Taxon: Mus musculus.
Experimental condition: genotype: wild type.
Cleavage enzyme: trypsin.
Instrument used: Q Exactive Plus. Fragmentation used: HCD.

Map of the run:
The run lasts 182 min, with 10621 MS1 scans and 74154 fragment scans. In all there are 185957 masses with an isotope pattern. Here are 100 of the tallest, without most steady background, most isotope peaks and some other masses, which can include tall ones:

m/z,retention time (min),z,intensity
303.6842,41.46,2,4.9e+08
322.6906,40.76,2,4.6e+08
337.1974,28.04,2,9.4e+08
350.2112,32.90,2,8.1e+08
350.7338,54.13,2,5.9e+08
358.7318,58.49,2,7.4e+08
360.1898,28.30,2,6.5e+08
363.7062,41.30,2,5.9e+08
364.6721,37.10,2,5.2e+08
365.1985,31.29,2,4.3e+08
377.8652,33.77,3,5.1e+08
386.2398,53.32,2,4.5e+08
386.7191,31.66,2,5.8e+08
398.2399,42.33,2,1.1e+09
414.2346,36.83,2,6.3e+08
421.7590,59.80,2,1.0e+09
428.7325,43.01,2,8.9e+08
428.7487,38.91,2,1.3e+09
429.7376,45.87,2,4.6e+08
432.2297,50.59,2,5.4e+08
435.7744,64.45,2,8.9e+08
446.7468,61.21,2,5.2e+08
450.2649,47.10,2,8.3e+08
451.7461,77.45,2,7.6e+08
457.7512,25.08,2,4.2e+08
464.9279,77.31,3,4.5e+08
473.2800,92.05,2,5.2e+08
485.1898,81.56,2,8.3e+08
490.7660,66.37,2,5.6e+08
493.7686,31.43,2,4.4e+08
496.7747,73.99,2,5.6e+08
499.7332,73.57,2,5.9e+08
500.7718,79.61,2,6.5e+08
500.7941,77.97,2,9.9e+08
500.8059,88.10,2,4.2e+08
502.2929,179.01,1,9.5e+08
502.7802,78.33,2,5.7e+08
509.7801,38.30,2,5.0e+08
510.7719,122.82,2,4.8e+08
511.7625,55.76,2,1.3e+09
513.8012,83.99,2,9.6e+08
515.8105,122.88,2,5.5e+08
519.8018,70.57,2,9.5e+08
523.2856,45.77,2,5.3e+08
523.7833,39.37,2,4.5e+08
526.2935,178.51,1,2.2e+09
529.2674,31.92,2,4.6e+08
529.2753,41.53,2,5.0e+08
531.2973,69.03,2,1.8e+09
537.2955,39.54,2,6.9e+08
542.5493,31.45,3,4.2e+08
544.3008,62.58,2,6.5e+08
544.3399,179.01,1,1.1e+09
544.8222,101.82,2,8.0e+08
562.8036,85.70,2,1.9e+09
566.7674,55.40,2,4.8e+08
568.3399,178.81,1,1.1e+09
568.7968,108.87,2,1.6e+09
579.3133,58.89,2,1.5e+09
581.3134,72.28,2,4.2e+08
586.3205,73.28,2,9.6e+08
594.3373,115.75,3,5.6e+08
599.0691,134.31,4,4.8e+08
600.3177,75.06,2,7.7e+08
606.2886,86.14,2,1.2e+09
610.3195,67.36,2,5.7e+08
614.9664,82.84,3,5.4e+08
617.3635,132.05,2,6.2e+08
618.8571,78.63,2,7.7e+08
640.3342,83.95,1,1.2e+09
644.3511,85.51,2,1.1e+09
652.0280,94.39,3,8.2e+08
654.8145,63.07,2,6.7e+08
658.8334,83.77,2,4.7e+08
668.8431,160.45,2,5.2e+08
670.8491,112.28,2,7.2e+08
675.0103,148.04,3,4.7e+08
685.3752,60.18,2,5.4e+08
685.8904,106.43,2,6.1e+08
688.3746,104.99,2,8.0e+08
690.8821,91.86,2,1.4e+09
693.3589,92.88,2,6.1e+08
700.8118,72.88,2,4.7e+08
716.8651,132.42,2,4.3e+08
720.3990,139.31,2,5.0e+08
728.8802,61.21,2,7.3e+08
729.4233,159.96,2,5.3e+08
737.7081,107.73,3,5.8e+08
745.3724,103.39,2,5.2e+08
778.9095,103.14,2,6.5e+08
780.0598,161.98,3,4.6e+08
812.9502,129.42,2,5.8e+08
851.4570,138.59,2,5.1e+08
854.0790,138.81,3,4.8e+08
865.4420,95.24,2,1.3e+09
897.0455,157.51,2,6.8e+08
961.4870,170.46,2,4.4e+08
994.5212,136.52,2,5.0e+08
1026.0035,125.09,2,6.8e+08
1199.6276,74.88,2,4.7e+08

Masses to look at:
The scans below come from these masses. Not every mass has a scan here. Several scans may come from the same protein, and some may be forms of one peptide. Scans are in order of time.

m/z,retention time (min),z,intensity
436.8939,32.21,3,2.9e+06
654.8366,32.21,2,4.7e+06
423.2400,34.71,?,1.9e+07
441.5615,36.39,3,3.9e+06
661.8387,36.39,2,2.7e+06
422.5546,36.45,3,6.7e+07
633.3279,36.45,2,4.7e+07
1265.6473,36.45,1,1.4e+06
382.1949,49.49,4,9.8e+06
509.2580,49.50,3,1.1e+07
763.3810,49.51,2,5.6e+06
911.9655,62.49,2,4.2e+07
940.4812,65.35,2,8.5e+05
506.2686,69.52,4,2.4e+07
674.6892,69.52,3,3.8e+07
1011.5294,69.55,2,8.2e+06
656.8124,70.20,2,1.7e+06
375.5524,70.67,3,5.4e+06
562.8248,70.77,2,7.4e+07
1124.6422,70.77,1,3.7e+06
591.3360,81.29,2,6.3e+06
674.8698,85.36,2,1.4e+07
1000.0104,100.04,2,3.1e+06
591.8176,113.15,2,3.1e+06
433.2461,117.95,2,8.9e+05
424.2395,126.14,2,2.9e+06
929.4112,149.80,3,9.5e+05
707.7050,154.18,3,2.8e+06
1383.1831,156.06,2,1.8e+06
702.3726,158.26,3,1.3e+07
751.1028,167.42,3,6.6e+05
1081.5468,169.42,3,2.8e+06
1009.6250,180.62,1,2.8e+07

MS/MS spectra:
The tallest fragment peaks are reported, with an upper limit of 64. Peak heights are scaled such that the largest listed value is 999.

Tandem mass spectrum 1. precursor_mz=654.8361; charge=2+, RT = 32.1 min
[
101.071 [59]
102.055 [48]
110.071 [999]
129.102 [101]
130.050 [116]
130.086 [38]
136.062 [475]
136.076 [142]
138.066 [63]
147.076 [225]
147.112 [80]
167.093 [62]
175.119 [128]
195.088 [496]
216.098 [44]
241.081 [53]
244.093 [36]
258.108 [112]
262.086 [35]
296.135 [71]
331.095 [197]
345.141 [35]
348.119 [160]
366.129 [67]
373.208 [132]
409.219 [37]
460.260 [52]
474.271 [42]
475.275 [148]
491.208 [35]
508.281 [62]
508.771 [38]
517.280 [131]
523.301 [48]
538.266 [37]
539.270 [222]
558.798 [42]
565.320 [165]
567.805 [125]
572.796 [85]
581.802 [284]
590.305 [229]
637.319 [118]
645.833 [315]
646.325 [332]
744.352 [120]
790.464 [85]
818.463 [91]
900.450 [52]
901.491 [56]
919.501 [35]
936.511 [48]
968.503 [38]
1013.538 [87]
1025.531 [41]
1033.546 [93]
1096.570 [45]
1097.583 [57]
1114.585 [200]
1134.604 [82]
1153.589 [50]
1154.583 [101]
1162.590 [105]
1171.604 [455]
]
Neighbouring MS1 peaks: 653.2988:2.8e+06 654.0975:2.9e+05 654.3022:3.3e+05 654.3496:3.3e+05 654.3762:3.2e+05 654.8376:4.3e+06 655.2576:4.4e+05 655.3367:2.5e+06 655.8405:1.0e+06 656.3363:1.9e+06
ID: HGTLRPGVTNEQ 99%
Annotated peaks: [(147.08, "y1 +Q"), (491.21, "y4 +TNE"), (744.35, "y7 +PGV"), (900.45, "y8 +R"), (1013.54, "y9 +L"), (1114.59, "y10 +T"), (1171.60, "y11 +G"), (195.09, "b2 +HG"), (296.14, "b3 +T"), (409.22, "b4 +L"), (565.32, "b5 +R"), (818.46, "b8 +PGV"), (460.26, "b9^2 +T"), (1033.55, "b10 +N"), (517.28, "b10^2"), (1162.59, "b11 +E"), (581.80, "b11^2"), (130.05, "y1-NH3"), (258.11, "y2-H2O"), (1096.57, "y10-H2O"), (1153.59, "y11-H2O"), (1154.58, "y11-NH3"), (901.49, "b9-H2O"), (508.77, "b10-NH3^2"), (572.80, "b11-H2O^2"), (167.09, "a2"), (790.46, "a8"), (1134.60, "a11"), (645.83, "parent-H2O^2"), (646.33, "parent-NH3^2"), (216.10, "internal TN"), (244.09, "internal NE"), (345.14, "internal TNE"), (101.07, "imm Q"), (102.06, "imm E"), (110.07, "imm H"), (1097.58, "y10-H2O M+1")]

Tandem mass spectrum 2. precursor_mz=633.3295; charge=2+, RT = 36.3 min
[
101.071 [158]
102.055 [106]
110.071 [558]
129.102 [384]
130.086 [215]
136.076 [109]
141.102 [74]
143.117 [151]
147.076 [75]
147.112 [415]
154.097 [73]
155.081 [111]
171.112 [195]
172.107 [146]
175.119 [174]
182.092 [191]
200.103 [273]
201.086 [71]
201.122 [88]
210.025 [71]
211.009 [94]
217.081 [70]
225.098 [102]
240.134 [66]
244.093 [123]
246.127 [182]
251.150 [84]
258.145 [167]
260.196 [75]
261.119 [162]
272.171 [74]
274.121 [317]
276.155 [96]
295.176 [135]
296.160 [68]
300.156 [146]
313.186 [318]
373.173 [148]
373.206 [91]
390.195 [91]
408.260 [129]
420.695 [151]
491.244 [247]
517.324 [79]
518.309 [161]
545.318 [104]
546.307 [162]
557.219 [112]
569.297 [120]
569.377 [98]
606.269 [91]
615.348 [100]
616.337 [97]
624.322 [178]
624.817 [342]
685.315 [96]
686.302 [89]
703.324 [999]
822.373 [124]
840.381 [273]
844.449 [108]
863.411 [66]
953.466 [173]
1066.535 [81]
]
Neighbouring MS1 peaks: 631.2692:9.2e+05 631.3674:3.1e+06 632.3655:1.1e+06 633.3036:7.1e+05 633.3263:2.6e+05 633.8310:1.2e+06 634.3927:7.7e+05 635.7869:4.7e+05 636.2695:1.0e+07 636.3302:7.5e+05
ID: QAILHPDTNEK 99%
Annotated peaks: [(147.11, "y1 +K"), (276.16, "y2 +E"), (390.20, "y3 +N"), (491.24, "y4 +T"), (606.27, "y5 +D"), (703.32, "y6 +P"), (840.38, "y7 +H"), (420.70, "y7^2"), (953.47, "y8 +L"), (569.30, "y10^2 +AI"), (200.10, "b2 +QA"), (313.19, "b3 +I"), (129.10, "y1-H2O"), (130.09, "y1-NH3"), (258.15, "y2-H2O"), (373.17, "y3-NH3"), (685.32, "y6-H2O"), (686.30, "y6-NH3"), (822.37, "y7-H2O"), (182.09, "b2-H2O"), (295.18, "b3-H2O"), (296.16, "b3-NH3"), (408.26, "b4-H2O"), (545.32, "b5-H2O"), (546.31, "b5-NH3"), (101.07, "a1"), (172.11, "a2"), (624.32, "parent-H2O^2"), (624.82, "parent-NH3^2"), (217.08, "internal DT"), (244.09, "internal NE"), (251.15, "internal LH"), (557.22, "internal PDTNE"), (102.06, "imm E"), (110.07, "imm H")]

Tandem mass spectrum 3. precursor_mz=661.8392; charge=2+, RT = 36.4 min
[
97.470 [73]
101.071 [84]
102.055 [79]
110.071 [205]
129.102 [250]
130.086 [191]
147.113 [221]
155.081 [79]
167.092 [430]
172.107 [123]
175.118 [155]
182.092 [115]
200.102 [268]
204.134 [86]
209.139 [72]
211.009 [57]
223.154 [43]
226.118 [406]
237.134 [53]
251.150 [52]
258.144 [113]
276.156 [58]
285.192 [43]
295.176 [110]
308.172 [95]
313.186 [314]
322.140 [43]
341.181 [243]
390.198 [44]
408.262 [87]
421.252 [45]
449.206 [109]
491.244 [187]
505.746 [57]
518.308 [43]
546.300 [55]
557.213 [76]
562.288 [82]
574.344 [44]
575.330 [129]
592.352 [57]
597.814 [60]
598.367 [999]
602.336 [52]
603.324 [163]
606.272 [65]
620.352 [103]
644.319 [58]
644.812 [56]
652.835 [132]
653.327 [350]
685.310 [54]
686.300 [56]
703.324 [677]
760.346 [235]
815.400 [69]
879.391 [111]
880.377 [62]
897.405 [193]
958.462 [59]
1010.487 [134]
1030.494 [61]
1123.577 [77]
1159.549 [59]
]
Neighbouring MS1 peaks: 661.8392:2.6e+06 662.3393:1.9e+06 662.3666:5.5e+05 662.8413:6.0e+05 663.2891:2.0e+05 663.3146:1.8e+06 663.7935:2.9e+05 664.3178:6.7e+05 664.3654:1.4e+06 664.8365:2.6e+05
Compared with scan 2, the neutral mass is about 57.02 Da heavier. Recurring here: that scan's b2, b3, y1, y2, y3, y4, y5 and y6. Moved by the same mass, divided by the ion's charge: that scan's y7 to 897.41, y7^2 to 449.21, y8 to 1010.49, y10^2 to 597.81.
ID: QAILH[Carbamidomethyl]PDTNEK 90%
Annotated peaks: [(147.11, "y1 +K"), (276.16, "y2 +E"), (390.20, "y3 +N"), (491.24, "y4 +T"), (606.27, "y5 +D"), (703.32, "y6 +P"), (897.41, "y7 +H[Carbamidomethyl]"), (449.21, "y7^2"), (1010.49, "y8 +L"), (505.75, "y8^2"), (1123.58, "y9 +I"), (562.29, "y9^2"), (597.81, "y10^2 +A"), (200.10, "b2 +QA"), (313.19, "b3 +I"), (620.35, "b5 +LH[Carbamidomethyl]"), (129.10, "y1-H2O"), (130.09, "y1-NH3"), (258.14, "y2-H2O"), (685.31, "y6-H2O"), (686.30, "y6-NH3"), (879.39, "y7-H2O"), (880.38, "y7-NH3"), (182.09, "b2-H2O"), (295.18, "b3-H2O"), (408.26, "b4-H2O"), (602.34, "b5-H2O"), (603.32, "b5-NH3"), (815.40, "b7-NH3"), (1030.49, "b9-NH3"), (101.07, "a1"), (172.11, "a2"), (285.19, "a3"), (592.35, "a5"), (652.84, "parent-H2O^2"), (653.33, "parent-NH3^2"), (308.17, "internal LH[Carbamidomethyl]"), (421.25, "internal ILH[Carbamidomethyl]"), (518.31, "internal ILH[Carbamidomethyl]P"), (102.06, "imm E"), (110.07, "imm H")]

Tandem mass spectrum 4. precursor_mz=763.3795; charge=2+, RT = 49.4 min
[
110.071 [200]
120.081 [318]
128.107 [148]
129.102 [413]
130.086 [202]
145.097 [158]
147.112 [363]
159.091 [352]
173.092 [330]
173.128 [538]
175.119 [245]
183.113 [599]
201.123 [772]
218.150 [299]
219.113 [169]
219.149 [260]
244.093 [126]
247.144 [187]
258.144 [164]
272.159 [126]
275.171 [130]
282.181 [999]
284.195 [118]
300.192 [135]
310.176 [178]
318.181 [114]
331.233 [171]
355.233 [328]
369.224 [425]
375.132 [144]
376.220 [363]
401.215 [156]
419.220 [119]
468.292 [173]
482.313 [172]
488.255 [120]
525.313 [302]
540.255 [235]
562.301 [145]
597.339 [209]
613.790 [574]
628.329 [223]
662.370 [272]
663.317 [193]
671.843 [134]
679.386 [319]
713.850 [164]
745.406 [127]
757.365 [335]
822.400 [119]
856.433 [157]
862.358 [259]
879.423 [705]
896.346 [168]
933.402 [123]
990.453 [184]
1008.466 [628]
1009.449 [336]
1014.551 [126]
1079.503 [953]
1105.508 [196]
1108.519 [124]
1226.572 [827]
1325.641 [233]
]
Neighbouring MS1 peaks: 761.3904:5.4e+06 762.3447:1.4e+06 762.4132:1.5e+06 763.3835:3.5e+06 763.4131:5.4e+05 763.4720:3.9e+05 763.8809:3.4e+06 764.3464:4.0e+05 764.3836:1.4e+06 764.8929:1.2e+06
ID: VTVFAEGC[Carbamidomethyl]HGHLAK 99%
Annotated peaks: [(147.11, "y1 +K"), (218.15, "y2 +A"), (331.23, "y3 +L"), (468.29, "y4 +H"), (525.31, "y5 +G"), (662.37, "y6 +H"), (822.40, "y7 +C[Carbamidomethyl]"), (879.42, "y8 +G"), (1008.47, "y9 +E"), (1079.50, "y10 +A"), (540.26, "y10^2"), (1226.57, "y11 +F"), (613.79, "y11^2"), (1325.64, "y12 +V"), (663.32, "y12^2"), (713.85, "y13^2 +T"), (201.12, "b2 +VT"), (300.19, "b3 +V"), (129.10, "y1-H2O"), (130.09, "y1-NH3"), (990.45, "y9-H2O"), (183.11, "b2-H2O"), (282.18, "b3-H2O"), (173.13, "a2"), (219.11, "internal FA"), (219.15, "internal VF-CO"), (247.14, "internal VF"), (318.18, "internal VFA"), (110.07, "imm H"), (120.08, "imm F")]

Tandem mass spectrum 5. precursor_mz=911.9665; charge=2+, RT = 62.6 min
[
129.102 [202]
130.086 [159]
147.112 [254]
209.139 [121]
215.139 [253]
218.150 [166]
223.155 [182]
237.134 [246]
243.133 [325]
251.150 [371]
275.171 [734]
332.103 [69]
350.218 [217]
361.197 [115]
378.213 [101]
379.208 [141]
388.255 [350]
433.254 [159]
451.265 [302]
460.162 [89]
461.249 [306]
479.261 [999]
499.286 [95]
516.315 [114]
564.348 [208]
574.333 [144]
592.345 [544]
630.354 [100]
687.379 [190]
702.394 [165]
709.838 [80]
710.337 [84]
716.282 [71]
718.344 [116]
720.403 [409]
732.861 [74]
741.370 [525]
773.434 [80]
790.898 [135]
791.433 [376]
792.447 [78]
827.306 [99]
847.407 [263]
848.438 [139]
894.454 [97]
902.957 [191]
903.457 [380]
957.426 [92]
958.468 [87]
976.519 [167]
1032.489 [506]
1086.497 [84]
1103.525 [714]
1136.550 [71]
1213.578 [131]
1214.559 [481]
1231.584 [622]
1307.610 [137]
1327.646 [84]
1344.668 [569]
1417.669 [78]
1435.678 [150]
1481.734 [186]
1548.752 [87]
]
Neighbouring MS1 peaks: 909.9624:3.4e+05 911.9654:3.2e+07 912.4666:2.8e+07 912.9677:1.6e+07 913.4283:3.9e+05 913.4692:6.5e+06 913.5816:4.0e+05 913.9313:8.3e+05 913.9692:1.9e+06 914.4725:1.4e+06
ID: EIVHIQAGQC[Carbamidomethyl]GNQIGAK 50% / EIVHLQAGQC[Carbamidomethyl]GNQIGAK 50%
The sequence fits with Ile and with Leu.
Annotated peaks (best match): [(147.11, "y1 +K"), (218.15, "y2 +A"), (275.17, "y3 +G"), (388.26, "y4 +I"), (516.32, "y5 +Q"), (630.35, "y6 +N"), (687.38, "y7 +G"), (847.41, "y8 +C[Carbamidomethyl]"), (1032.49, "y10 +GQ"), (1103.53, "y11 +A"), (1231.58, "y12 +Q"), (1344.67, "y13 +I"), (1481.73, "y14 +H"), (741.37, "y14^2"), (790.90, "y15^2 +V"), (243.13, "b2 +EI"), (479.26, "b4 +VH"), (592.35, "b5 +I"), (720.40, "b6 +Q"), (791.43, "b7 +A"), (976.52, "b9 +GQ"), (1136.55, "b10 +C[Carbamidomethyl]"), (1307.61, "b12 +GN"), (1435.68, "b13 +Q"), (718.34, "b13^2"), (1548.75, "b14 +I"), (129.10, "y1-H2O"), (130.09, "y1-NH3"), (499.29, "y5-NH3"), (1086.50, "y11-NH3"), (1214.56, "y12-NH3"), (1327.65, "y13-NH3"), (732.86, "y14-NH3^2"), (461.25, "b4-H2O"), (574.33, "b5-H2O"), (702.39, "b6-H2O"), (773.43, "b7-H2O"), (1417.67, "b13-H2O"), (215.14, "a2"), (451.27, "a4"), (564.35, "a5"), (902.96, "parent-H2O^2"), (903.46, "parent-NH3^2"), (209.14, "internal VH-CO"), (223.16, "internal HI-CO"), (237.13, "internal VH"), (251.15, "internal HI"), (332.10, "internal C[Carbamidomethyl]GN"), (350.22, "internal IVH"), (379.21, "internal HIQ"), (460.16, "internal QC[Carbamidomethyl]GN")]

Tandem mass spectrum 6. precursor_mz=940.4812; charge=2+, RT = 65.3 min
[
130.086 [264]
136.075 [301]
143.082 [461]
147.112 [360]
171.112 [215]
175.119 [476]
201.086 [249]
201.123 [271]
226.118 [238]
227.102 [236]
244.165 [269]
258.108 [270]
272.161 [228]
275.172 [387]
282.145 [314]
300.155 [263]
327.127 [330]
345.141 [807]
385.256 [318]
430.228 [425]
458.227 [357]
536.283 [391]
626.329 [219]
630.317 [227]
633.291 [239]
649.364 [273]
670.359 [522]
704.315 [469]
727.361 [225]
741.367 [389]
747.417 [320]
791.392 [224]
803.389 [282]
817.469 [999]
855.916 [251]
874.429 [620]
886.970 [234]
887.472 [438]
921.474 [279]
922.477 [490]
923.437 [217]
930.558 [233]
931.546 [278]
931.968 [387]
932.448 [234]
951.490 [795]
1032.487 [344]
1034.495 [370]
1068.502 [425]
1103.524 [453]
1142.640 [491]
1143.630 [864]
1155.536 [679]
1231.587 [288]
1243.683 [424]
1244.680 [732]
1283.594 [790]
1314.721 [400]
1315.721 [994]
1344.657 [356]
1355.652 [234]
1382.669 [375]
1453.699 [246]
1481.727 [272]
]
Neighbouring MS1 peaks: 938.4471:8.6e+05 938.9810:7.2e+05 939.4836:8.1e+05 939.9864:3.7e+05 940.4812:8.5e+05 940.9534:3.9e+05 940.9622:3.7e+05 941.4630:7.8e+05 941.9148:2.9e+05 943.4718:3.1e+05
ID: [Carbamidomethyl]-EIVHIQAGQC[Carbamidomethyl]GNQIGAK 30% / [Carbamidomethyl]-EIVHLQAGQC[Carbamidomethyl]GNQIGAK 30% / E[Carbamidomethyl]IVHIQAGQC[Carbamidomethyl]GNQIGAK 5%
Annotated peaks (best match): [(147.11, "y1 +K"), (275.17, "y3 +GA"), (1032.49, "y10"), (1103.52, "y11 +A"), (1231.59, "y12 +Q"), (1344.66, "y13 +I"), (1481.73, "y14 +H"), (741.37, "y14^2"), (300.16, "b2 +[Carbamidomethyl]-EI"), (536.28, "b4 +VH"), (649.36, "b5 +I"), (803.39, "b14^2"), (130.09, "y1-NH3"), (201.12, "y2-NH3"), (670.36, "y7-NH3"), (282.15, "b2-H2O"), (887.47, "b8-H2O"), (272.16, "a2"), (931.97, "parent-NH3^2")]

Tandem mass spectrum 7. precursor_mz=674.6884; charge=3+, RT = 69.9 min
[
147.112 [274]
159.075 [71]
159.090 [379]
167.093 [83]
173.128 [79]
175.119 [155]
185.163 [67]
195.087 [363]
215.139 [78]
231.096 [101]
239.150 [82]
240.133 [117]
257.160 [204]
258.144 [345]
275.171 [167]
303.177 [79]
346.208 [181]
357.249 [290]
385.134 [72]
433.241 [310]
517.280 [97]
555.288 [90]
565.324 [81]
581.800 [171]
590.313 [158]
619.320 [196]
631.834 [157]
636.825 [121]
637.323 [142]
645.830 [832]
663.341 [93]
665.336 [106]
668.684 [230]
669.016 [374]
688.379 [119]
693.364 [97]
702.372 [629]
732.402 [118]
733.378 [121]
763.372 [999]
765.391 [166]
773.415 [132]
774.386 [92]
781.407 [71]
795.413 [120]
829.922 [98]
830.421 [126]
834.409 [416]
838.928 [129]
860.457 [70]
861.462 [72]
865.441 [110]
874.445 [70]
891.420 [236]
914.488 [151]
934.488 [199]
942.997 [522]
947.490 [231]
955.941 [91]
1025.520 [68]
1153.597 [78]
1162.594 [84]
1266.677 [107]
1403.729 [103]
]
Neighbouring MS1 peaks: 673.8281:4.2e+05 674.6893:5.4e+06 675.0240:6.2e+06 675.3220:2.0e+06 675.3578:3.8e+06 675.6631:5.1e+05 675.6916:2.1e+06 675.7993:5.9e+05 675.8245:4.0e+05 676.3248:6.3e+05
Relative to scan 1, the neutral mass is about 713.39 Da heavier. Recurring here: scan 1's b2, b5, b10^2, b11 and b11^2. Shifted by that mass: scan 1's y1 to 860.46 (y7 here).
ID: HGTLRPGVTNEQLWSAQK 99%
Annotated peaks: [(147.11, "y1 +K"), (275.17, "y2 +Q"), (346.21, "y3 +A"), (433.24, "y4 +S"), (619.32, "y5 +W"), (732.40, "y6 +L"), (860.46, "y7 +Q"), (914.49, "y16^2"), (943.00, "y17^2 +G"), (195.09, "b2 +HG"), (565.32, "b5 +TLR"), (517.28, "b10^2"), (1162.59, "b11 +E"), (581.80, "b11^2"), (645.83, "b12^2 +Q"), (1403.73, "b13 +L"), (702.37, "b13^2"), (795.41, "b14^2 +W"), (838.93, "b15^2 +S"), (874.45, "b16^2 +A"), (257.16, "y2-H2O"), (258.14, "y2-NH3"), (934.49, "y17-NH3^2"), (636.83, "b12-H2O^2"), (637.32, "b12-NH3^2"), (693.36, "b13-H2O^2"), (829.92, "b15-H2O^2"), (830.42, "b15-NH3^2"), (865.44, "b16-H2O^2"), (167.09, "a2"), (668.68, "parent-H2O^3"), (669.02, "parent-NH3^3"), (159.08, "internal GT"), (215.14, "internal TL"), (159.09, "imm W"), (861.46, "y7 M+1")]

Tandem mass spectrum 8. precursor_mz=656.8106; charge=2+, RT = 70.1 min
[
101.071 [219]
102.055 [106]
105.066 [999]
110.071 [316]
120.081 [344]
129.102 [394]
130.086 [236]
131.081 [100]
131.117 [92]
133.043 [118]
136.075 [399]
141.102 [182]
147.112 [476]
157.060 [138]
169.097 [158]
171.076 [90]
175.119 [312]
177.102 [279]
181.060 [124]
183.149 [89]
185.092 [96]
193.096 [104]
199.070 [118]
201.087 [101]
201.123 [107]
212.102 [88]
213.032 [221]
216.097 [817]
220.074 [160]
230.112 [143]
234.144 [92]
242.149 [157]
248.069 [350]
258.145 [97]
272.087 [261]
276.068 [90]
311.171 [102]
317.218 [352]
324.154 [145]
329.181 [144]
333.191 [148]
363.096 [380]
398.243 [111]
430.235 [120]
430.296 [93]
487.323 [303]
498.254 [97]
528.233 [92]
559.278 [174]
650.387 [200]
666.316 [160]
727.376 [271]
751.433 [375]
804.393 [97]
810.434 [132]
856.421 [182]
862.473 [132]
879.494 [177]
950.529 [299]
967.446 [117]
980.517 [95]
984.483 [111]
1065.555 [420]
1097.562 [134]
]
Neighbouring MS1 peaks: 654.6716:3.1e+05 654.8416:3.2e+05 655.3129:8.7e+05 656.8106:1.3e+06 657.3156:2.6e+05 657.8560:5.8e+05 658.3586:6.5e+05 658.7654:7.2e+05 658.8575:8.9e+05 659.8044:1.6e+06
ID: SC[Carbamidomethyl]DAQTYGIGLK 99%
Annotated peaks: [(147.11, "y1 +K"), (317.22, "y3 +GL"), (487.32, "y5 +GI"), (650.39, "y6 +Y"), (751.43, "y7 +T"), (879.49, "y8 +Q"), (950.53, "y9 +A"), (1065.56, "y10 +D"), (248.07, "b2 +SC[Carbamidomethyl]"), (363.10, "b3 +D"), (129.10, "y1-H2O"), (130.09, "y1-NH3"), (862.47, "y8-NH3"), (220.07, "a2"), (101.07, "imm Q"), (133.04, "imm C(cam)"), (136.08, "imm Y")]

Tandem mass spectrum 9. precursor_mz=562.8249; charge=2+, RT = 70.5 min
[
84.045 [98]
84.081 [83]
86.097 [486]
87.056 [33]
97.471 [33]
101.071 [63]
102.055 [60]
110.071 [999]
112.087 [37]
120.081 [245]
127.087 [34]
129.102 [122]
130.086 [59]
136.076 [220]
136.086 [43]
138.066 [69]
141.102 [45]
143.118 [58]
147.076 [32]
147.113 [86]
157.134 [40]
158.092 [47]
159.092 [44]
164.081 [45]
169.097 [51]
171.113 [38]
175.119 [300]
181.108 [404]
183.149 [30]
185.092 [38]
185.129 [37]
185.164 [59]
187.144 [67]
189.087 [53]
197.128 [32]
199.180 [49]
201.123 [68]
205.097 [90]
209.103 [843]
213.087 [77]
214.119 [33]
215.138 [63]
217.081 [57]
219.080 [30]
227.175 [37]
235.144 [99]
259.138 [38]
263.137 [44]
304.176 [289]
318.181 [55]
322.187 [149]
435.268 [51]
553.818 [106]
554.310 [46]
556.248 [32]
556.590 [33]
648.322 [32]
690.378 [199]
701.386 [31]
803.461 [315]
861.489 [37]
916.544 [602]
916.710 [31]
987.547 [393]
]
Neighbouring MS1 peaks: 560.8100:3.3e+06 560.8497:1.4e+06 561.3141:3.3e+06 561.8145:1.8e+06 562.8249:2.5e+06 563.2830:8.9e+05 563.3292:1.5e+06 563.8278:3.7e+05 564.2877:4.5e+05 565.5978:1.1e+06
ID: HALLETALTR 90%
Annotated peaks: [(175.12, "y1 +R"), (690.38, "y6"), (803.46, "y7 +L"), (916.54, "y8 +L"), (209.10, "b2 +HA"), (322.19, "b3 +L"), (435.27, "b4 +L"), (158.09, "y1-NH3"), (259.14, "y2-NH3"), (304.18, "b3-H2O"), (181.11, "a2"), (553.82, "parent-H2O^2"), (554.31, "parent-NH3^2"), (157.13, "internal AL-CO"), (185.13, "internal AL"), (187.14, "internal LT-CO"), (197.13, "internal LT-H2O"), (199.18, "internal LL-CO"), (215.14, "internal LT"), (227.18, "internal LL"), (84.05, "imm E-H2O"), (86.10, "imm L/I"), (102.06, "imm E"), (110.07, "imm H"), (112.09, "imm R-NH3")]

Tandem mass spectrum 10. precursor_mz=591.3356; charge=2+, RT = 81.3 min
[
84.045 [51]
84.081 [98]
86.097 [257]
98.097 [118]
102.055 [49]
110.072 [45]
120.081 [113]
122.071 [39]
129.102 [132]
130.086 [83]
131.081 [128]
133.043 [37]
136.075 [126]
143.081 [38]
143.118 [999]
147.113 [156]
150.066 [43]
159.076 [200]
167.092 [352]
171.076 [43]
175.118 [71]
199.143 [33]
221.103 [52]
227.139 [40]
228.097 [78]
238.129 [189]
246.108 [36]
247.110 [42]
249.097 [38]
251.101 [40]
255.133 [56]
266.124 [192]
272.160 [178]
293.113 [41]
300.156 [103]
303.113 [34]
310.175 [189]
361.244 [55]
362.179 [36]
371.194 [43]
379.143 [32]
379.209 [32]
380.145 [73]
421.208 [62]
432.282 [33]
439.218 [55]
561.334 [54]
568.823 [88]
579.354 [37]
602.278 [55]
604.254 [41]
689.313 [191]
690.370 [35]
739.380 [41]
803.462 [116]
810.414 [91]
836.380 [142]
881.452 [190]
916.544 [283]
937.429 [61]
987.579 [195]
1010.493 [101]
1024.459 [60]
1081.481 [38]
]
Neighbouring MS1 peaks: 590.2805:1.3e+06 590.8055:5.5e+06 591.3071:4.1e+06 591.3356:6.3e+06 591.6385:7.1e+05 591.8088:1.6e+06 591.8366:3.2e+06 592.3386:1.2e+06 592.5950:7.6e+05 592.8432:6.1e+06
Against scan 9, this peptide measures about 57.02 Da heavier. Shared peaks include scan 9's y1, y6, y7 and y8. Moved by the same mass: scan 9's b2 to 266.12, b3 to 379.21.
ID: H[Carbamidomethyl]ALLETALTR 55% / [Carbamidomethyl]-HALLETALTR 35%
Positional isomers that this scan does not fully resolve.
Annotated peaks (best match): [(175.12, "y1 +R"), (561.33, "y5"), (690.37, "y6 +E"), (803.46, "y7 +L"), (916.54, "y8 +L"), (987.58, "y9 +A"), (266.12, "b2 +H[Carbamidomethyl]A"), (379.21, "b3 +L"), (167.09, "a1"), (238.13, "a2"), (84.05, "imm E-H2O"), (86.10, "imm L/I"), (102.06, "imm E"), (110.07, "imm H")]

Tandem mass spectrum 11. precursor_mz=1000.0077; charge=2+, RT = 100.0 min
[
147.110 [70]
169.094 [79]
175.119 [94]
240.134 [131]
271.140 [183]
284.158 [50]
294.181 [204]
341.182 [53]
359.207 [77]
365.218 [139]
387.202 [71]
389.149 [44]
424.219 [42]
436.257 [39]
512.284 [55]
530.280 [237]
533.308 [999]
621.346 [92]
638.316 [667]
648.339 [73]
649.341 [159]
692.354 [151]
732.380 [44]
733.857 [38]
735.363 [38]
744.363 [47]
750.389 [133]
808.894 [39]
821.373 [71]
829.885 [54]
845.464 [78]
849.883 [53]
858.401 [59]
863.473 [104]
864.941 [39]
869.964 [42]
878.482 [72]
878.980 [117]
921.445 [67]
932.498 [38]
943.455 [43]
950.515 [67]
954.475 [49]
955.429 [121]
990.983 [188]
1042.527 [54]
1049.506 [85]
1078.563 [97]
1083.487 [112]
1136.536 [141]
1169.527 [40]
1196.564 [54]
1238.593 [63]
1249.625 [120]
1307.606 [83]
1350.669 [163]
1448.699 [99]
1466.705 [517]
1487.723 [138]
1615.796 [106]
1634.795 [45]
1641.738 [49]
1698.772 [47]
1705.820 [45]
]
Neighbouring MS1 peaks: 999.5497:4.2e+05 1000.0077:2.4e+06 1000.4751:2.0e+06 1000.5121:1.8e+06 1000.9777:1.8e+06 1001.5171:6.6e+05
ID: AAQIGAHTLSGAC[Carbamidomethyl]LDPAAFK 99%
Annotated peaks: [(147.11, "y1 +K"), (294.18, "y2 +F"), (365.22, "y3 +A"), (436.26, "y4 +A"), (533.31, "y5 +P"), (648.34, "y6 +D"), (921.45, "y8 +C[Carbamidomethyl]L"), (1049.51, "y10 +GA"), (1136.54, "y11 +S"), (1249.63, "y12 +L"), (1350.67, "y13 +T"), (1487.72, "y14 +H"), (744.36, "y14^2"), (1615.80, "y16 +GA"), (864.94, "y17^2 +I"), (271.14, "b3 +AAQ"), (512.28, "b6 +IGA"), (649.34, "b7 +H"), (750.39, "b8 +T"), (863.47, "b9 +L"), (1078.56, "b12 +SGA"), (1238.59, "b13 +C[Carbamidomethyl]"), (1466.71, "b15 +LD"), (733.86, "b15^2"), (1634.80, "b17 +PA"), (1705.82, "b18 +A"), (735.36, "y14-H2O^2"), (424.22, "b5-NH3"), (732.38, "b8-H2O"), (845.46, "b9-H2O"), (932.50, "b10-H2O"), (1448.70, "b15-H2O"), (808.89, "b17-H2O^2"), (621.35, "a7"), (240.13, "internal PAA"), (387.20, "internal PAAF"), (389.15, "internal C[Carbamidomethyl]LD")]

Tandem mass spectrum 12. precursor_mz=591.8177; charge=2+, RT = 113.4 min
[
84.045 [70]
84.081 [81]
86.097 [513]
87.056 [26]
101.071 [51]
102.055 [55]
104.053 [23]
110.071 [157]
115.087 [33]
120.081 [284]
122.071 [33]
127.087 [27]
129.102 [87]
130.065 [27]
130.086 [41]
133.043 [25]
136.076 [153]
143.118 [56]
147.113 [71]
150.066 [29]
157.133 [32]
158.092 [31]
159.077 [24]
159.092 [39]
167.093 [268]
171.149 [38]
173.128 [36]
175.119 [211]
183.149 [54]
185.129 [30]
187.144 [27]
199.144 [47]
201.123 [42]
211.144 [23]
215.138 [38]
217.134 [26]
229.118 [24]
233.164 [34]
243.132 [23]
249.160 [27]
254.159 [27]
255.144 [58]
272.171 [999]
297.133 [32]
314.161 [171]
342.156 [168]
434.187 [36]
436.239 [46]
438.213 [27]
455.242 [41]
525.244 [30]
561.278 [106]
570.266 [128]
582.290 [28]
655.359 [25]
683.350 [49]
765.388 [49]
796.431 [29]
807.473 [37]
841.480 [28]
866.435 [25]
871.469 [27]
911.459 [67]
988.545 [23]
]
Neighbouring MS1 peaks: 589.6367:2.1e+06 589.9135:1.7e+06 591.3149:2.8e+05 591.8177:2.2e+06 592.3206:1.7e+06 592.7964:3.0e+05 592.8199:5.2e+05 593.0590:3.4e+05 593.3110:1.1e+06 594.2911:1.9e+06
ID: H[Carbamidomethyl]FLDIIDPR 45% / [Carbamidomethyl]-HFLDIIDPR 45%
Positional isomers that this scan does not fully resolve.
Annotated peaks (best match): [(175.12, "y1 +R"), (272.17, "y2 +P"), (841.48, "y7"), (988.55, "y8 +F"), (342.16, "b2 +H[Carbamidomethyl]F"), (455.24, "b3 +L"), (570.27, "b4 +D"), (683.35, "b5 +I"), (796.43, "b6 +I"), (911.46, "b7 +D"), (158.09, "y1-NH3"), (254.16, "y2-H2O"), (255.14, "y2-NH3"), (167.09, "a1"), (314.16, "a2"), (655.36, "a5"), (201.12, "internal LD-CO"), (229.12, "internal LD"), (86.10, "imm L/I"), (110.07, "imm H"), (120.08, "imm F")]

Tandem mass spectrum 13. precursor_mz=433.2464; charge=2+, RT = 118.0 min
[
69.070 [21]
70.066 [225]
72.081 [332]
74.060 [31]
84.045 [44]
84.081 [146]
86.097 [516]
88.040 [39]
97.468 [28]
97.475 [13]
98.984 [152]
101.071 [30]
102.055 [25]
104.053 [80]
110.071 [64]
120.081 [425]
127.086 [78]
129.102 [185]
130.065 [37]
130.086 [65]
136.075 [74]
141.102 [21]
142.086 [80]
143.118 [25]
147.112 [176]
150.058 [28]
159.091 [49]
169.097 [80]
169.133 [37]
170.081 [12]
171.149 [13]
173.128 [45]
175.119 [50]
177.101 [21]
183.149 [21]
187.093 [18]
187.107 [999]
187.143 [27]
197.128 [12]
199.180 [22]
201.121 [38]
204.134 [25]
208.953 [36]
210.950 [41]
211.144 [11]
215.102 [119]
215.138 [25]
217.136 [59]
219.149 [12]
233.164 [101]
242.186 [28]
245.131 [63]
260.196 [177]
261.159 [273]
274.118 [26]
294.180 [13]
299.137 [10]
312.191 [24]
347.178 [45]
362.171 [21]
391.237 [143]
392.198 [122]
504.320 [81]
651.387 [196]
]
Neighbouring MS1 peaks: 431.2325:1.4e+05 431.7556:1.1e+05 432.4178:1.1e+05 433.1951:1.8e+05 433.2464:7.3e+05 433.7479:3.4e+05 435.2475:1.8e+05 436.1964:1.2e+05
ID: DVFLMLK 98%
Annotated peaks: [(147.11, "y1 +K"), (260.20, "y2 +L"), (391.24, "y3 +M"), (504.32, "y4 +L"), (651.39, "y5 +F"), (215.10, "b2 +DV"), (362.17, "b3 +F"), (129.10, "y1-H2O"), (130.09, "y1-NH3"), (242.19, "y2-H2O"), (88.04, "a1"), (187.11, "a2"), (217.14, "internal LM-CO"), (233.16, "internal FL-CO"), (245.13, "internal LM"), (261.16, "internal FL"), (392.20, "internal FLM"), (72.08, "imm V"), (84.08, "imm K-NH3"), (86.10, "imm L/I"), (104.05, "imm M"), (120.08, "imm F")]

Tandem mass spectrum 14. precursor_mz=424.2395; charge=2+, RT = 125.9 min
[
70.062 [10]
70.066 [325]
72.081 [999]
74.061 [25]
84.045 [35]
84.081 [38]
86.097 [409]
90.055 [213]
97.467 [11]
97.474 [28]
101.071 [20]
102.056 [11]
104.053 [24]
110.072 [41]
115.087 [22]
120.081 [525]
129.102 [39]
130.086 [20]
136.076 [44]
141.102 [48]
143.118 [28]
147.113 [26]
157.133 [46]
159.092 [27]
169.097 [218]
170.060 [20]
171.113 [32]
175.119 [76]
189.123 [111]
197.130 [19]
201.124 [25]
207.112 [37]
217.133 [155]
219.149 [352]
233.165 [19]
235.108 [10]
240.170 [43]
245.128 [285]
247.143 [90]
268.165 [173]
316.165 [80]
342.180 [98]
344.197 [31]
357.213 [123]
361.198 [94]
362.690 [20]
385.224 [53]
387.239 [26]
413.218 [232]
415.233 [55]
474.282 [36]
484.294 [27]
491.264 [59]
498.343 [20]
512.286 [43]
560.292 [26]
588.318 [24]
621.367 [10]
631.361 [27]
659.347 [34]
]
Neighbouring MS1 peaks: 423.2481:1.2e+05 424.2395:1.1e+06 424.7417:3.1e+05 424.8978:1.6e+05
ID: FVPFPAVA 75%
Annotated peaks: [(90.06, "y1 +A"), (189.12, "y2 +V"), (357.21, "y4 +PA"), (247.14, "b2 +FV"), (344.20, "b3 +P"), (491.26, "b4 +F"), (588.32, "b5 +P"), (171.11, "y2-H2O"), (219.15, "a2"), (415.23, "parent-H2O^2"), (141.10, "internal PA-CO"), (169.10, "internal PA"), (197.13, "internal VP"), (217.13, "internal PF-CO"), (245.13, "internal PF"), (268.17, "internal PAV"), (316.17, "internal FPA"), (342.18, "internal PFP"), (413.22, "internal PFPA"), (512.29, "internal PFPAV"), (70.07, "imm P"), (72.08, "imm V"), (120.08, "imm F")]

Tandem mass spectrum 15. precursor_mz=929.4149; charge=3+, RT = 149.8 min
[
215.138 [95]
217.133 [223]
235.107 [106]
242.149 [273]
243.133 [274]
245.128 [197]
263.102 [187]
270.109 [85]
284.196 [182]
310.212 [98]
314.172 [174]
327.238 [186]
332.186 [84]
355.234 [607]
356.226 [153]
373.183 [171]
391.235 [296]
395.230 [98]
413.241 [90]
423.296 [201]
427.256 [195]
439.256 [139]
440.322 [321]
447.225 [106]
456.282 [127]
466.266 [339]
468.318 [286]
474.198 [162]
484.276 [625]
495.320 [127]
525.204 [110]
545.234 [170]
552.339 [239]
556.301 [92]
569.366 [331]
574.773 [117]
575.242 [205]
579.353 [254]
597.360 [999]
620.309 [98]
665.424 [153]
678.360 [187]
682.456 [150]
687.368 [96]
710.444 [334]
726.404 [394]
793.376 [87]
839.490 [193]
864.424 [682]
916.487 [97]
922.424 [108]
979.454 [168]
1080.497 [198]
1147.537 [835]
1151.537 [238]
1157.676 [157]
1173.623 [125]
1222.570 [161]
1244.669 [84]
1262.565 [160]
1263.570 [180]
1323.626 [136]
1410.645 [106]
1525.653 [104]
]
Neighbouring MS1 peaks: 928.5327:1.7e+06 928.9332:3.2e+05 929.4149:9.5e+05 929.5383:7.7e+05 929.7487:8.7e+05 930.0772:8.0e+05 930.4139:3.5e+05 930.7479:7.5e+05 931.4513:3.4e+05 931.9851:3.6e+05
ID: GDPFQSDPFSEQQTAATDPFGGDPFK 90%
Annotated peaks: [(391.24, "y3 +PFK"), (620.31, "y6 +GGD"), (864.42, "y8 +PF"), (979.45, "y9 +D"), (1080.50, "y10 +T"), (1151.54, "y11 +A"), (1222.57, "y12 +A"), (1323.63, "y13 +T"), (270.11, "b3 +GDP"), (545.23, "b5 +FQ")]

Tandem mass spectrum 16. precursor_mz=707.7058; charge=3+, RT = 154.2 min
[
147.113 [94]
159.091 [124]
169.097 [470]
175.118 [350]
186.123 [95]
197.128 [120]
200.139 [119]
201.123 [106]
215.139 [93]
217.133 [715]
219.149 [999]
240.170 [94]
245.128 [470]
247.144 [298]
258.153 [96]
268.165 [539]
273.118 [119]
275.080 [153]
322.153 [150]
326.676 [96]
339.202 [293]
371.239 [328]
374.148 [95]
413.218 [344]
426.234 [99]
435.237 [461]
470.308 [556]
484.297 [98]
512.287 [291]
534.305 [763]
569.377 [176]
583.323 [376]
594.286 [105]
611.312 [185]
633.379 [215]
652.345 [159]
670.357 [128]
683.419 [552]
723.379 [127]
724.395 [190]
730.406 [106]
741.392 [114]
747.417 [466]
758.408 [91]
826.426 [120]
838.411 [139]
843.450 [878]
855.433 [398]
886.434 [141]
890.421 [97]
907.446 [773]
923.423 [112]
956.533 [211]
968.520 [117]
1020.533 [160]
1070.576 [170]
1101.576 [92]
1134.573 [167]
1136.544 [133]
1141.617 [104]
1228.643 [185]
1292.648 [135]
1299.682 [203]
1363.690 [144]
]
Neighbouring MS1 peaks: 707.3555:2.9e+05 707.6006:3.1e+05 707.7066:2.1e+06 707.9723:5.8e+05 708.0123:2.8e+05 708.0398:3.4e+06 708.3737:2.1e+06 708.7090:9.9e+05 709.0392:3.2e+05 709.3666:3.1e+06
ID: FVPFPAVASANIC[Carbamidomethyl]NVVLM[Oxidation]R 99%
Annotated peaks: [(175.12, "y1 +R"), (322.15, "y2 +M[Oxidation]"), (435.24, "y3 +L"), (534.31, "y4 +V"), (633.38, "y5 +V"), (747.42, "y6 +N"), (907.45, "y7 +C[Carbamidomethyl]"), (1020.53, "y8 +I"), (1134.57, "y9 +N"), (1292.65, "y11 +SA"), (1363.69, "y12 +A"), (247.14, "b2 +FV"), (1101.58, "b11"), (371.24, "y3-CH4SO"), (470.31, "y4-CH4SO"), (569.38, "y5-CH4SO"), (683.42, "y6-CH4SO"), (843.45, "y7-CH4SO"), (890.42, "y7-NH3"), (956.53, "y8-CH4SO"), (1070.58, "y9-CH4SO"), (1141.62, "y10-CH4SO"), (1228.64, "y11-CH4SO"), (1299.68, "y12-CH4SO"), (219.15, "a2"), (268.17, "internal PAV"), (273.12, "internal SAN"), (339.20, "internal PAVA"), (374.15, "internal C[Carbamidomethyl]NV"), (413.22, "internal PFPA"), (426.23, "internal PAVAS"), (512.29, "internal PFPAV"), (583.32, "internal PFPAVA")]

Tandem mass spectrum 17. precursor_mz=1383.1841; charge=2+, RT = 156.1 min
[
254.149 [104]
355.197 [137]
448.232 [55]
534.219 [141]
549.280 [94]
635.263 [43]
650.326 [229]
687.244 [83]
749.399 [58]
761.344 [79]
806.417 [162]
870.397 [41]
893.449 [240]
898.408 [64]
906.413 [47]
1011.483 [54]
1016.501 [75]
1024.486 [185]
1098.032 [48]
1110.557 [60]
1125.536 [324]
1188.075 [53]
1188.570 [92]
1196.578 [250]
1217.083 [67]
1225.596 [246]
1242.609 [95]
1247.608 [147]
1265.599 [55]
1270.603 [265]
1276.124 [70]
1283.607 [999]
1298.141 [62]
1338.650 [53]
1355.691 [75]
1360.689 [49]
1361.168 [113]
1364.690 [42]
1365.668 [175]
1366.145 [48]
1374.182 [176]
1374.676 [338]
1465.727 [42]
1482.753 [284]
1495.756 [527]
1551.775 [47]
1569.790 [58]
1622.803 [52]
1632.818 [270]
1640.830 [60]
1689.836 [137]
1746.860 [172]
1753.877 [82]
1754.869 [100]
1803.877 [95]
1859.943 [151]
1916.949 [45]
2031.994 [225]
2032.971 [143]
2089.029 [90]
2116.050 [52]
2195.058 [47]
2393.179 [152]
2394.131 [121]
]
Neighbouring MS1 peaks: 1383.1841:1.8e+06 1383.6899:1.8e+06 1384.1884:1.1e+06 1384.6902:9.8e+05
ID: [Carbamidomethyl]-LTTPTYGDLNHLVSATMSGVTTC[Carbamidomethyl]LR 80%
Annotated peaks: [(448.23, "y3 +C[Carbamidomethyl]LR"), (549.28, "y4 +T"), (650.33, "y5 +T"), (749.40, "y6 +V"), (806.42, "y7 +G"), (893.45, "y8 +S"), (1024.49, "y9 +M"), (1125.54, "y10 +T"), (1196.58, "y11 +A"), (1283.61, "y12 +S"), (1495.76, "y14 +LV"), (1632.82, "y15 +H"), (1746.86, "y16 +N"), (1859.94, "y17 +L"), (2031.99, "y19 +GD"), (1016.50, "y19^2"), (2195.06, "y20 +Y"), (1098.03, "y20^2"), (2393.18, "y22 +PT"), (1247.61, "y23^2 +T"), (1298.14, "y24^2 +T"), (906.41, "b8"), (1270.60, "b11 +LNH"), (1482.75, "b13 +LV"), (1569.79, "b14 +S"), (1640.83, "b15 +A"), (2116.05, "b20"), (1265.60, "y12-H2O"), (1188.08, "y22-H2O^2"), (1188.57, "y22-NH3^2"), (254.15, "b2-H2O"), (355.20, "b3-H2O"), (1365.67, "b12-H2O"), (1465.73, "b13-NH3"), (1551.78, "b14-H2O"), (1622.80, "b15-H2O"), (1242.61, "a11"), (1374.18, "parent-H2O^2"), (1374.68, "parent-NH3^2"), (534.22, "internal PTYGD")]

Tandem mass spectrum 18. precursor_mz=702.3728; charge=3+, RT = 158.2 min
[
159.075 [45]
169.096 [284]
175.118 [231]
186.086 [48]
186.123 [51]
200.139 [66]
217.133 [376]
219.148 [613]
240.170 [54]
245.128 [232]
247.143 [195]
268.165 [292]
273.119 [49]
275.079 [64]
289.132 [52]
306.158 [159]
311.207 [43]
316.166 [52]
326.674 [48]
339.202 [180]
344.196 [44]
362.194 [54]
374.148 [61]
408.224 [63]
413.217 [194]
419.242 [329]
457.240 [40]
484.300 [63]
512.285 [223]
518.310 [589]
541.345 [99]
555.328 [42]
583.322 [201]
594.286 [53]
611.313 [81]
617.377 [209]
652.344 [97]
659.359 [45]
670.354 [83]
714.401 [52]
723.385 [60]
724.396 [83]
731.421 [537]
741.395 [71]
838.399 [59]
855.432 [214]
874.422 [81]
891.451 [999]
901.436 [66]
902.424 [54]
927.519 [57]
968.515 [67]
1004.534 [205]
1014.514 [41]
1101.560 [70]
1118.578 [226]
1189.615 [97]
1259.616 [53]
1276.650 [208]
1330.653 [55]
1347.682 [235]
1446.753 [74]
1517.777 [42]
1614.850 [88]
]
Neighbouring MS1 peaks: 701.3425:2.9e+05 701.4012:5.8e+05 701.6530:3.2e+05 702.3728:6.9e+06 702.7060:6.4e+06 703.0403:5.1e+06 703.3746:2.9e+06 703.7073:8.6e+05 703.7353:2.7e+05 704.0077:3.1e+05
Compared with scan 16, this peptide measures about 16.00 Da lighter. The peaks in common include scan 16's b2, b11 and y1. Shifted by that mass: scan 16's y2 to 306.16, y3 to 419.24, y4 to 518.31, y5 to 617.38, y6 to 731.42.
ID: FVPFPAVASANIC[Carbamidomethyl]NVVLMR 99%
Annotated peaks: [(175.12, "y1 +R"), (306.16, "y2 +M"), (419.24, "y3 +L"), (518.31, "y4 +V"), (617.38, "y5 +V"), (731.42, "y6 +N"), (891.45, "y7 +C[Carbamidomethyl]"), (1004.53, "y8 +I"), (1118.58, "y9 +N"), (1189.62, "y10 +A"), (1276.65, "y11 +S"), (1347.68, "y12 +A"), (1446.75, "y13 +V"), (1517.78, "y14 +A"), (1614.85, "y15 +P"), (247.14, "b2 +FV"), (344.20, "b3 +P"), (659.36, "b6 +FPA"), (1101.56, "b11"), (289.13, "y2-NH3"), (714.40, "y6-NH3"), (874.42, "y7-NH3"), (1259.62, "y11-NH3"), (1330.65, "y12-NH3"), (219.15, "a2"), (159.08, "internal AS"), (169.10, "internal PA"), (186.09, "internal AN"), (217.13, "internal PF-CO"), (245.13, "internal PF"), (268.17, "internal PAV"), (273.12, "internal SAN"), (275.08, "internal C[Carbamidomethyl]N"), (316.17, "internal FPA"), (339.20, "internal PAVA"), (374.15, "internal C[Carbamidomethyl]NV"), (413.22, "internal PFPA"), (512.29, "internal PFPAV"), (583.32, "internal PFPAVA")]

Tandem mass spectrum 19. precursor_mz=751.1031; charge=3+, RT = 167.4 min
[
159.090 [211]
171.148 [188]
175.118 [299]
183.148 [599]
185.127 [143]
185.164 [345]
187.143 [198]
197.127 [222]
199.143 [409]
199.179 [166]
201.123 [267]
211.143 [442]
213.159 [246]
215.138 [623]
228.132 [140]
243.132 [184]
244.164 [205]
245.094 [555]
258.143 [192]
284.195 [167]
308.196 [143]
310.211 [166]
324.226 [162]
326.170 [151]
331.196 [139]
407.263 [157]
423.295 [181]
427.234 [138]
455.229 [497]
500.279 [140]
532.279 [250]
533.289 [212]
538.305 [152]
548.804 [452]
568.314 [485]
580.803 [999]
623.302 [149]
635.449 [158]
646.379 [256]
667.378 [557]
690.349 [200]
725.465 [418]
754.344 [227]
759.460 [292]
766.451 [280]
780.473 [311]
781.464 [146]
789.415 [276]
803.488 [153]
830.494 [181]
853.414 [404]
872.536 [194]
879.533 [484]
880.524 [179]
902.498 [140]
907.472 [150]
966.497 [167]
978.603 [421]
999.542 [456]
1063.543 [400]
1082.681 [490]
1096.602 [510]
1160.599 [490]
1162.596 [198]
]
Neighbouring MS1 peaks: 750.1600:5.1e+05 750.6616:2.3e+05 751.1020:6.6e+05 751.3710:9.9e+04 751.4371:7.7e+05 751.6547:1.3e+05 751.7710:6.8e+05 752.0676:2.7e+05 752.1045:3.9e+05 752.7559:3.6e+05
ID: VVLPM[Oxidation]PILVLPPIVMSM[Oxidation]LEK 95%
Annotated peaks: [(623.30, "y5"), (754.34, "y6 +M"), (853.41, "y7 +V"), (966.50, "y8 +I"), (1063.54, "y9 +P"), (532.28, "y9^2"), (1160.60, "y10 +P"), (580.80, "y10^2"), (199.14, "b2 +VV"), (766.45, "b7"), (879.53, "b8 +L"), (978.60, "b9 +V"), (258.14, "y2-H2O"), (690.35, "y6-CH4SO"), (789.42, "y7-CH4SO"), (902.50, "y8-CH4SO"), (500.28, "y9-CH4SO^2"), (1096.60, "y10-CH4SO"), (548.80, "y10-CH4SO^2"), (538.31, "b5-H2O"), (171.15, "a2"), (308.20, "internal LPP"), (310.21, "internal VLP"), (324.23, "internal PIL"), (407.26, "internal VLPP"), (423.30, "internal PILV"), (455.23, "internal LPM[Oxidation]P"), (568.31, "internal PM[Oxidation]PIL"), (667.38, "internal PM[Oxidation]PILV")]

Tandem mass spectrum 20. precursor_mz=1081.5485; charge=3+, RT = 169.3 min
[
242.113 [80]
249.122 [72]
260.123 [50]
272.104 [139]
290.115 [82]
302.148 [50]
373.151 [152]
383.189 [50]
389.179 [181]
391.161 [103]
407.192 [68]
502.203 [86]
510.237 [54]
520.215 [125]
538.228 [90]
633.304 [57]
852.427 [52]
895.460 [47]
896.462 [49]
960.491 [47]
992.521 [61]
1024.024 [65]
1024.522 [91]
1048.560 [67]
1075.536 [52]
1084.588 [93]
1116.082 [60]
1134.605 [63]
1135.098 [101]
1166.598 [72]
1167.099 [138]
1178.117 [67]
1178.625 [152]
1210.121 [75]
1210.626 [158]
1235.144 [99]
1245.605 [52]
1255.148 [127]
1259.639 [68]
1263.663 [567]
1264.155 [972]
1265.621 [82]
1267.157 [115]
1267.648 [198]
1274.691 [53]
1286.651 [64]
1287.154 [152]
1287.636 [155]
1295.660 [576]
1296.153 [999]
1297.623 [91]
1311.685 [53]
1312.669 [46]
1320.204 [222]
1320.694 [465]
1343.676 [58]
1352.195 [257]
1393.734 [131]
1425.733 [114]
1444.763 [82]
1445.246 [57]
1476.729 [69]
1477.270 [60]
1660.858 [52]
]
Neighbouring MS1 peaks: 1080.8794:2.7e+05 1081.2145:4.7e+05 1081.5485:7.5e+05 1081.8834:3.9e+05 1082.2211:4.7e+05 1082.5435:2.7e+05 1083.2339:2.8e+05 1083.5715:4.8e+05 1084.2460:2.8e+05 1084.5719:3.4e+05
ID: MSATFIGNSTAIQELFKRISEQFTAM[Oxidation]FR at M+2 90%
Annotated peaks: [(1245.61, "y10"), (895.46, "y14^2"), (1024.02, "y16^2 +QE"), (1116.08, "y18^2 +AI"), (1166.60, "y19^2 +T"), (1210.12, "y20^2 +S"), (1267.16, "y21^2 +N"), (1295.66, "y22^2 +G"), (1352.20, "y23^2 +I"), (1425.73, "y24^2 +F"), (290.12, "b3 +MSA"), (391.16, "b4 +T"), (538.23, "b5 +F"), (1134.61, "y19-CH4SO^2"), (1178.12, "y20-CH4SO^2"), (1235.14, "y21-CH4SO^2"), (1286.65, "y22-H2O^2"), (1287.15, "y22-NH3^2"), (1320.20, "y23-CH4SO^2"), (1343.68, "y23-NH3^2"), (1393.73, "y24-CH4SO^2"), (272.10, "b3-H2O"), (373.15, "b4-H2O"), (520.22, "b5-H2O"), (633.30, "b6-H2O"), (510.24, "a5"), (242.11, "internal SAT-H2O"), (260.12, "internal SAT"), (407.19, "internal SATF"), (1024.52, "y16^2 M+1"), (1135.10, "y19-CH4SO^2 M+1"), (1167.10, "y19^2 M+1"), (1178.63, "y20-CH4SO^2 M+1"), (1210.63, "y20^2 M+1"), (1296.15, "y22^2 M+1")]

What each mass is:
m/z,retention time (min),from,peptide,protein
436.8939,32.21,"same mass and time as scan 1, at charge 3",HGTLRPGVTNEQ,Sfxn5
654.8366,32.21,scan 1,HGTLRPGVTNEQ,Sfxn5
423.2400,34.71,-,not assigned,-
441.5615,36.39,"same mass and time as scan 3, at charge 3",QAILH[Carbamidomethyl]PDTNEK,Sfxn5
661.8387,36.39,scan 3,QAILH[Carbamidomethyl]PDTNEK,Sfxn5
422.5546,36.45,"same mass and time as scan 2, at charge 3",QAILHPDTNEK,Sfxn5
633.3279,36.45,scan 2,QAILHPDTNEK,Sfxn5
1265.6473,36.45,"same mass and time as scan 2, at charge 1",QAILHPDTNEK,Sfxn5
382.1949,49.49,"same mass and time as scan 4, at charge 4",VTVFAEGC[Carbamidomethyl]HGHLAK,Etfdh
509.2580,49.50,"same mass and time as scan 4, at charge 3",VTVFAEGC[Carbamidomethyl]HGHLAK,Etfdh
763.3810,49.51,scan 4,VTVFAEGC[Carbamidomethyl]HGHLAK,Etfdh
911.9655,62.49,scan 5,EIVHIQAGQC[Carbamidomethyl]GNQIGAK (I or L uncertain),Tubb4b (or a close relative)
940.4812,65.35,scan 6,[Carbamidomethyl]-EIVHIQAGQC[Carbamidomethyl]GNQIGAK (only a guess),"Tubb4b (or a close relative), if the peptide is right"
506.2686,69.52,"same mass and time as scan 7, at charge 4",HGTLRPGVTNEQLWSAQK,Sfxn5
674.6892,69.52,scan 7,HGTLRPGVTNEQLWSAQK,Sfxn5
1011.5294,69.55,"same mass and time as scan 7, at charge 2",HGTLRPGVTNEQLWSAQK,Sfxn5
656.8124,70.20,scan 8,SC[Carbamidomethyl]DAQTYGIGLK,Etfdh
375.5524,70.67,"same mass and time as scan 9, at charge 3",HALLETALTR,Sfxn5
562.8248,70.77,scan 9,HALLETALTR,Sfxn5
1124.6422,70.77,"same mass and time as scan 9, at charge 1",HALLETALTR,Sfxn5
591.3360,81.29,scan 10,H[Carbamidomethyl]ALLETALTR (site uncertain),Sfxn5
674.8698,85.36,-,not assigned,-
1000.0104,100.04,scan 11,AAQIGAHTLSGAC[Carbamidomethyl]LDPAAFK,Etfdh
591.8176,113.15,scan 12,H[Carbamidomethyl]FLDIIDPR (site uncertain),Sfxn5
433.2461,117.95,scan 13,DVFLMLK,Kif2a
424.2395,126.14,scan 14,FVPFPAVA (uncertain),"Sfxn5, if the peptide is right"
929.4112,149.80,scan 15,GDPFQSDPFSEQQTAATDPFGGDPFK,Eps15l1
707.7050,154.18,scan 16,FVPFPAVASANIC[Carbamidomethyl]NVVLM[Oxidation]R,Sfxn5
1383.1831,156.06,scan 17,[Carbamidomethyl]-LTTPTYGDLNHLVSATMSGVTTC[Carbamidomethyl]LR (uncertain),"Tubb4b (or a close relative), if the peptide is right"
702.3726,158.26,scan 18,FVPFPAVASANIC[Carbamidomethyl]NVVLMR,Sfxn5
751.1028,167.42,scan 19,VVLPM[Oxidation]PILVLPPIVMSM[Oxidation]LEK,Sfxn5
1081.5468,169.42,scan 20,MSATFIGNSTAIQELFKRISEQFTAM[Oxidation]FR at M+2,Tubb4b (or a close relative)
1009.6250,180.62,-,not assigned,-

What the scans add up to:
- Scans 1, 2, 3, 7, 9, 10, 12, 16, 18 and 19: 7 peptides of Sideroflexin-5 (Sfxn5, Q925N0). These scans cover residues 45-53, 74-91, 94-104, 204-222 and 249-278 of its 342 residues. Scan 14 may belong here too.
- Scans 4, 8 and 11: 3 peptides of Electron transfer flavoprotein-ubiquinone oxidoreductase, mitochondrial (Etfdh, Q921G7). These scans cover residues 105-124, 240-253 and 264-275 of its 616 residues.
- Scans 5 and 20: 2 peptides of Tubulin beta-4B chain (Tubb4b, P68372). These scans cover residues 3-19 and 363-390 of its 445 residues. Each could also come from a close relative. Scans 6 and 17 may belong here too.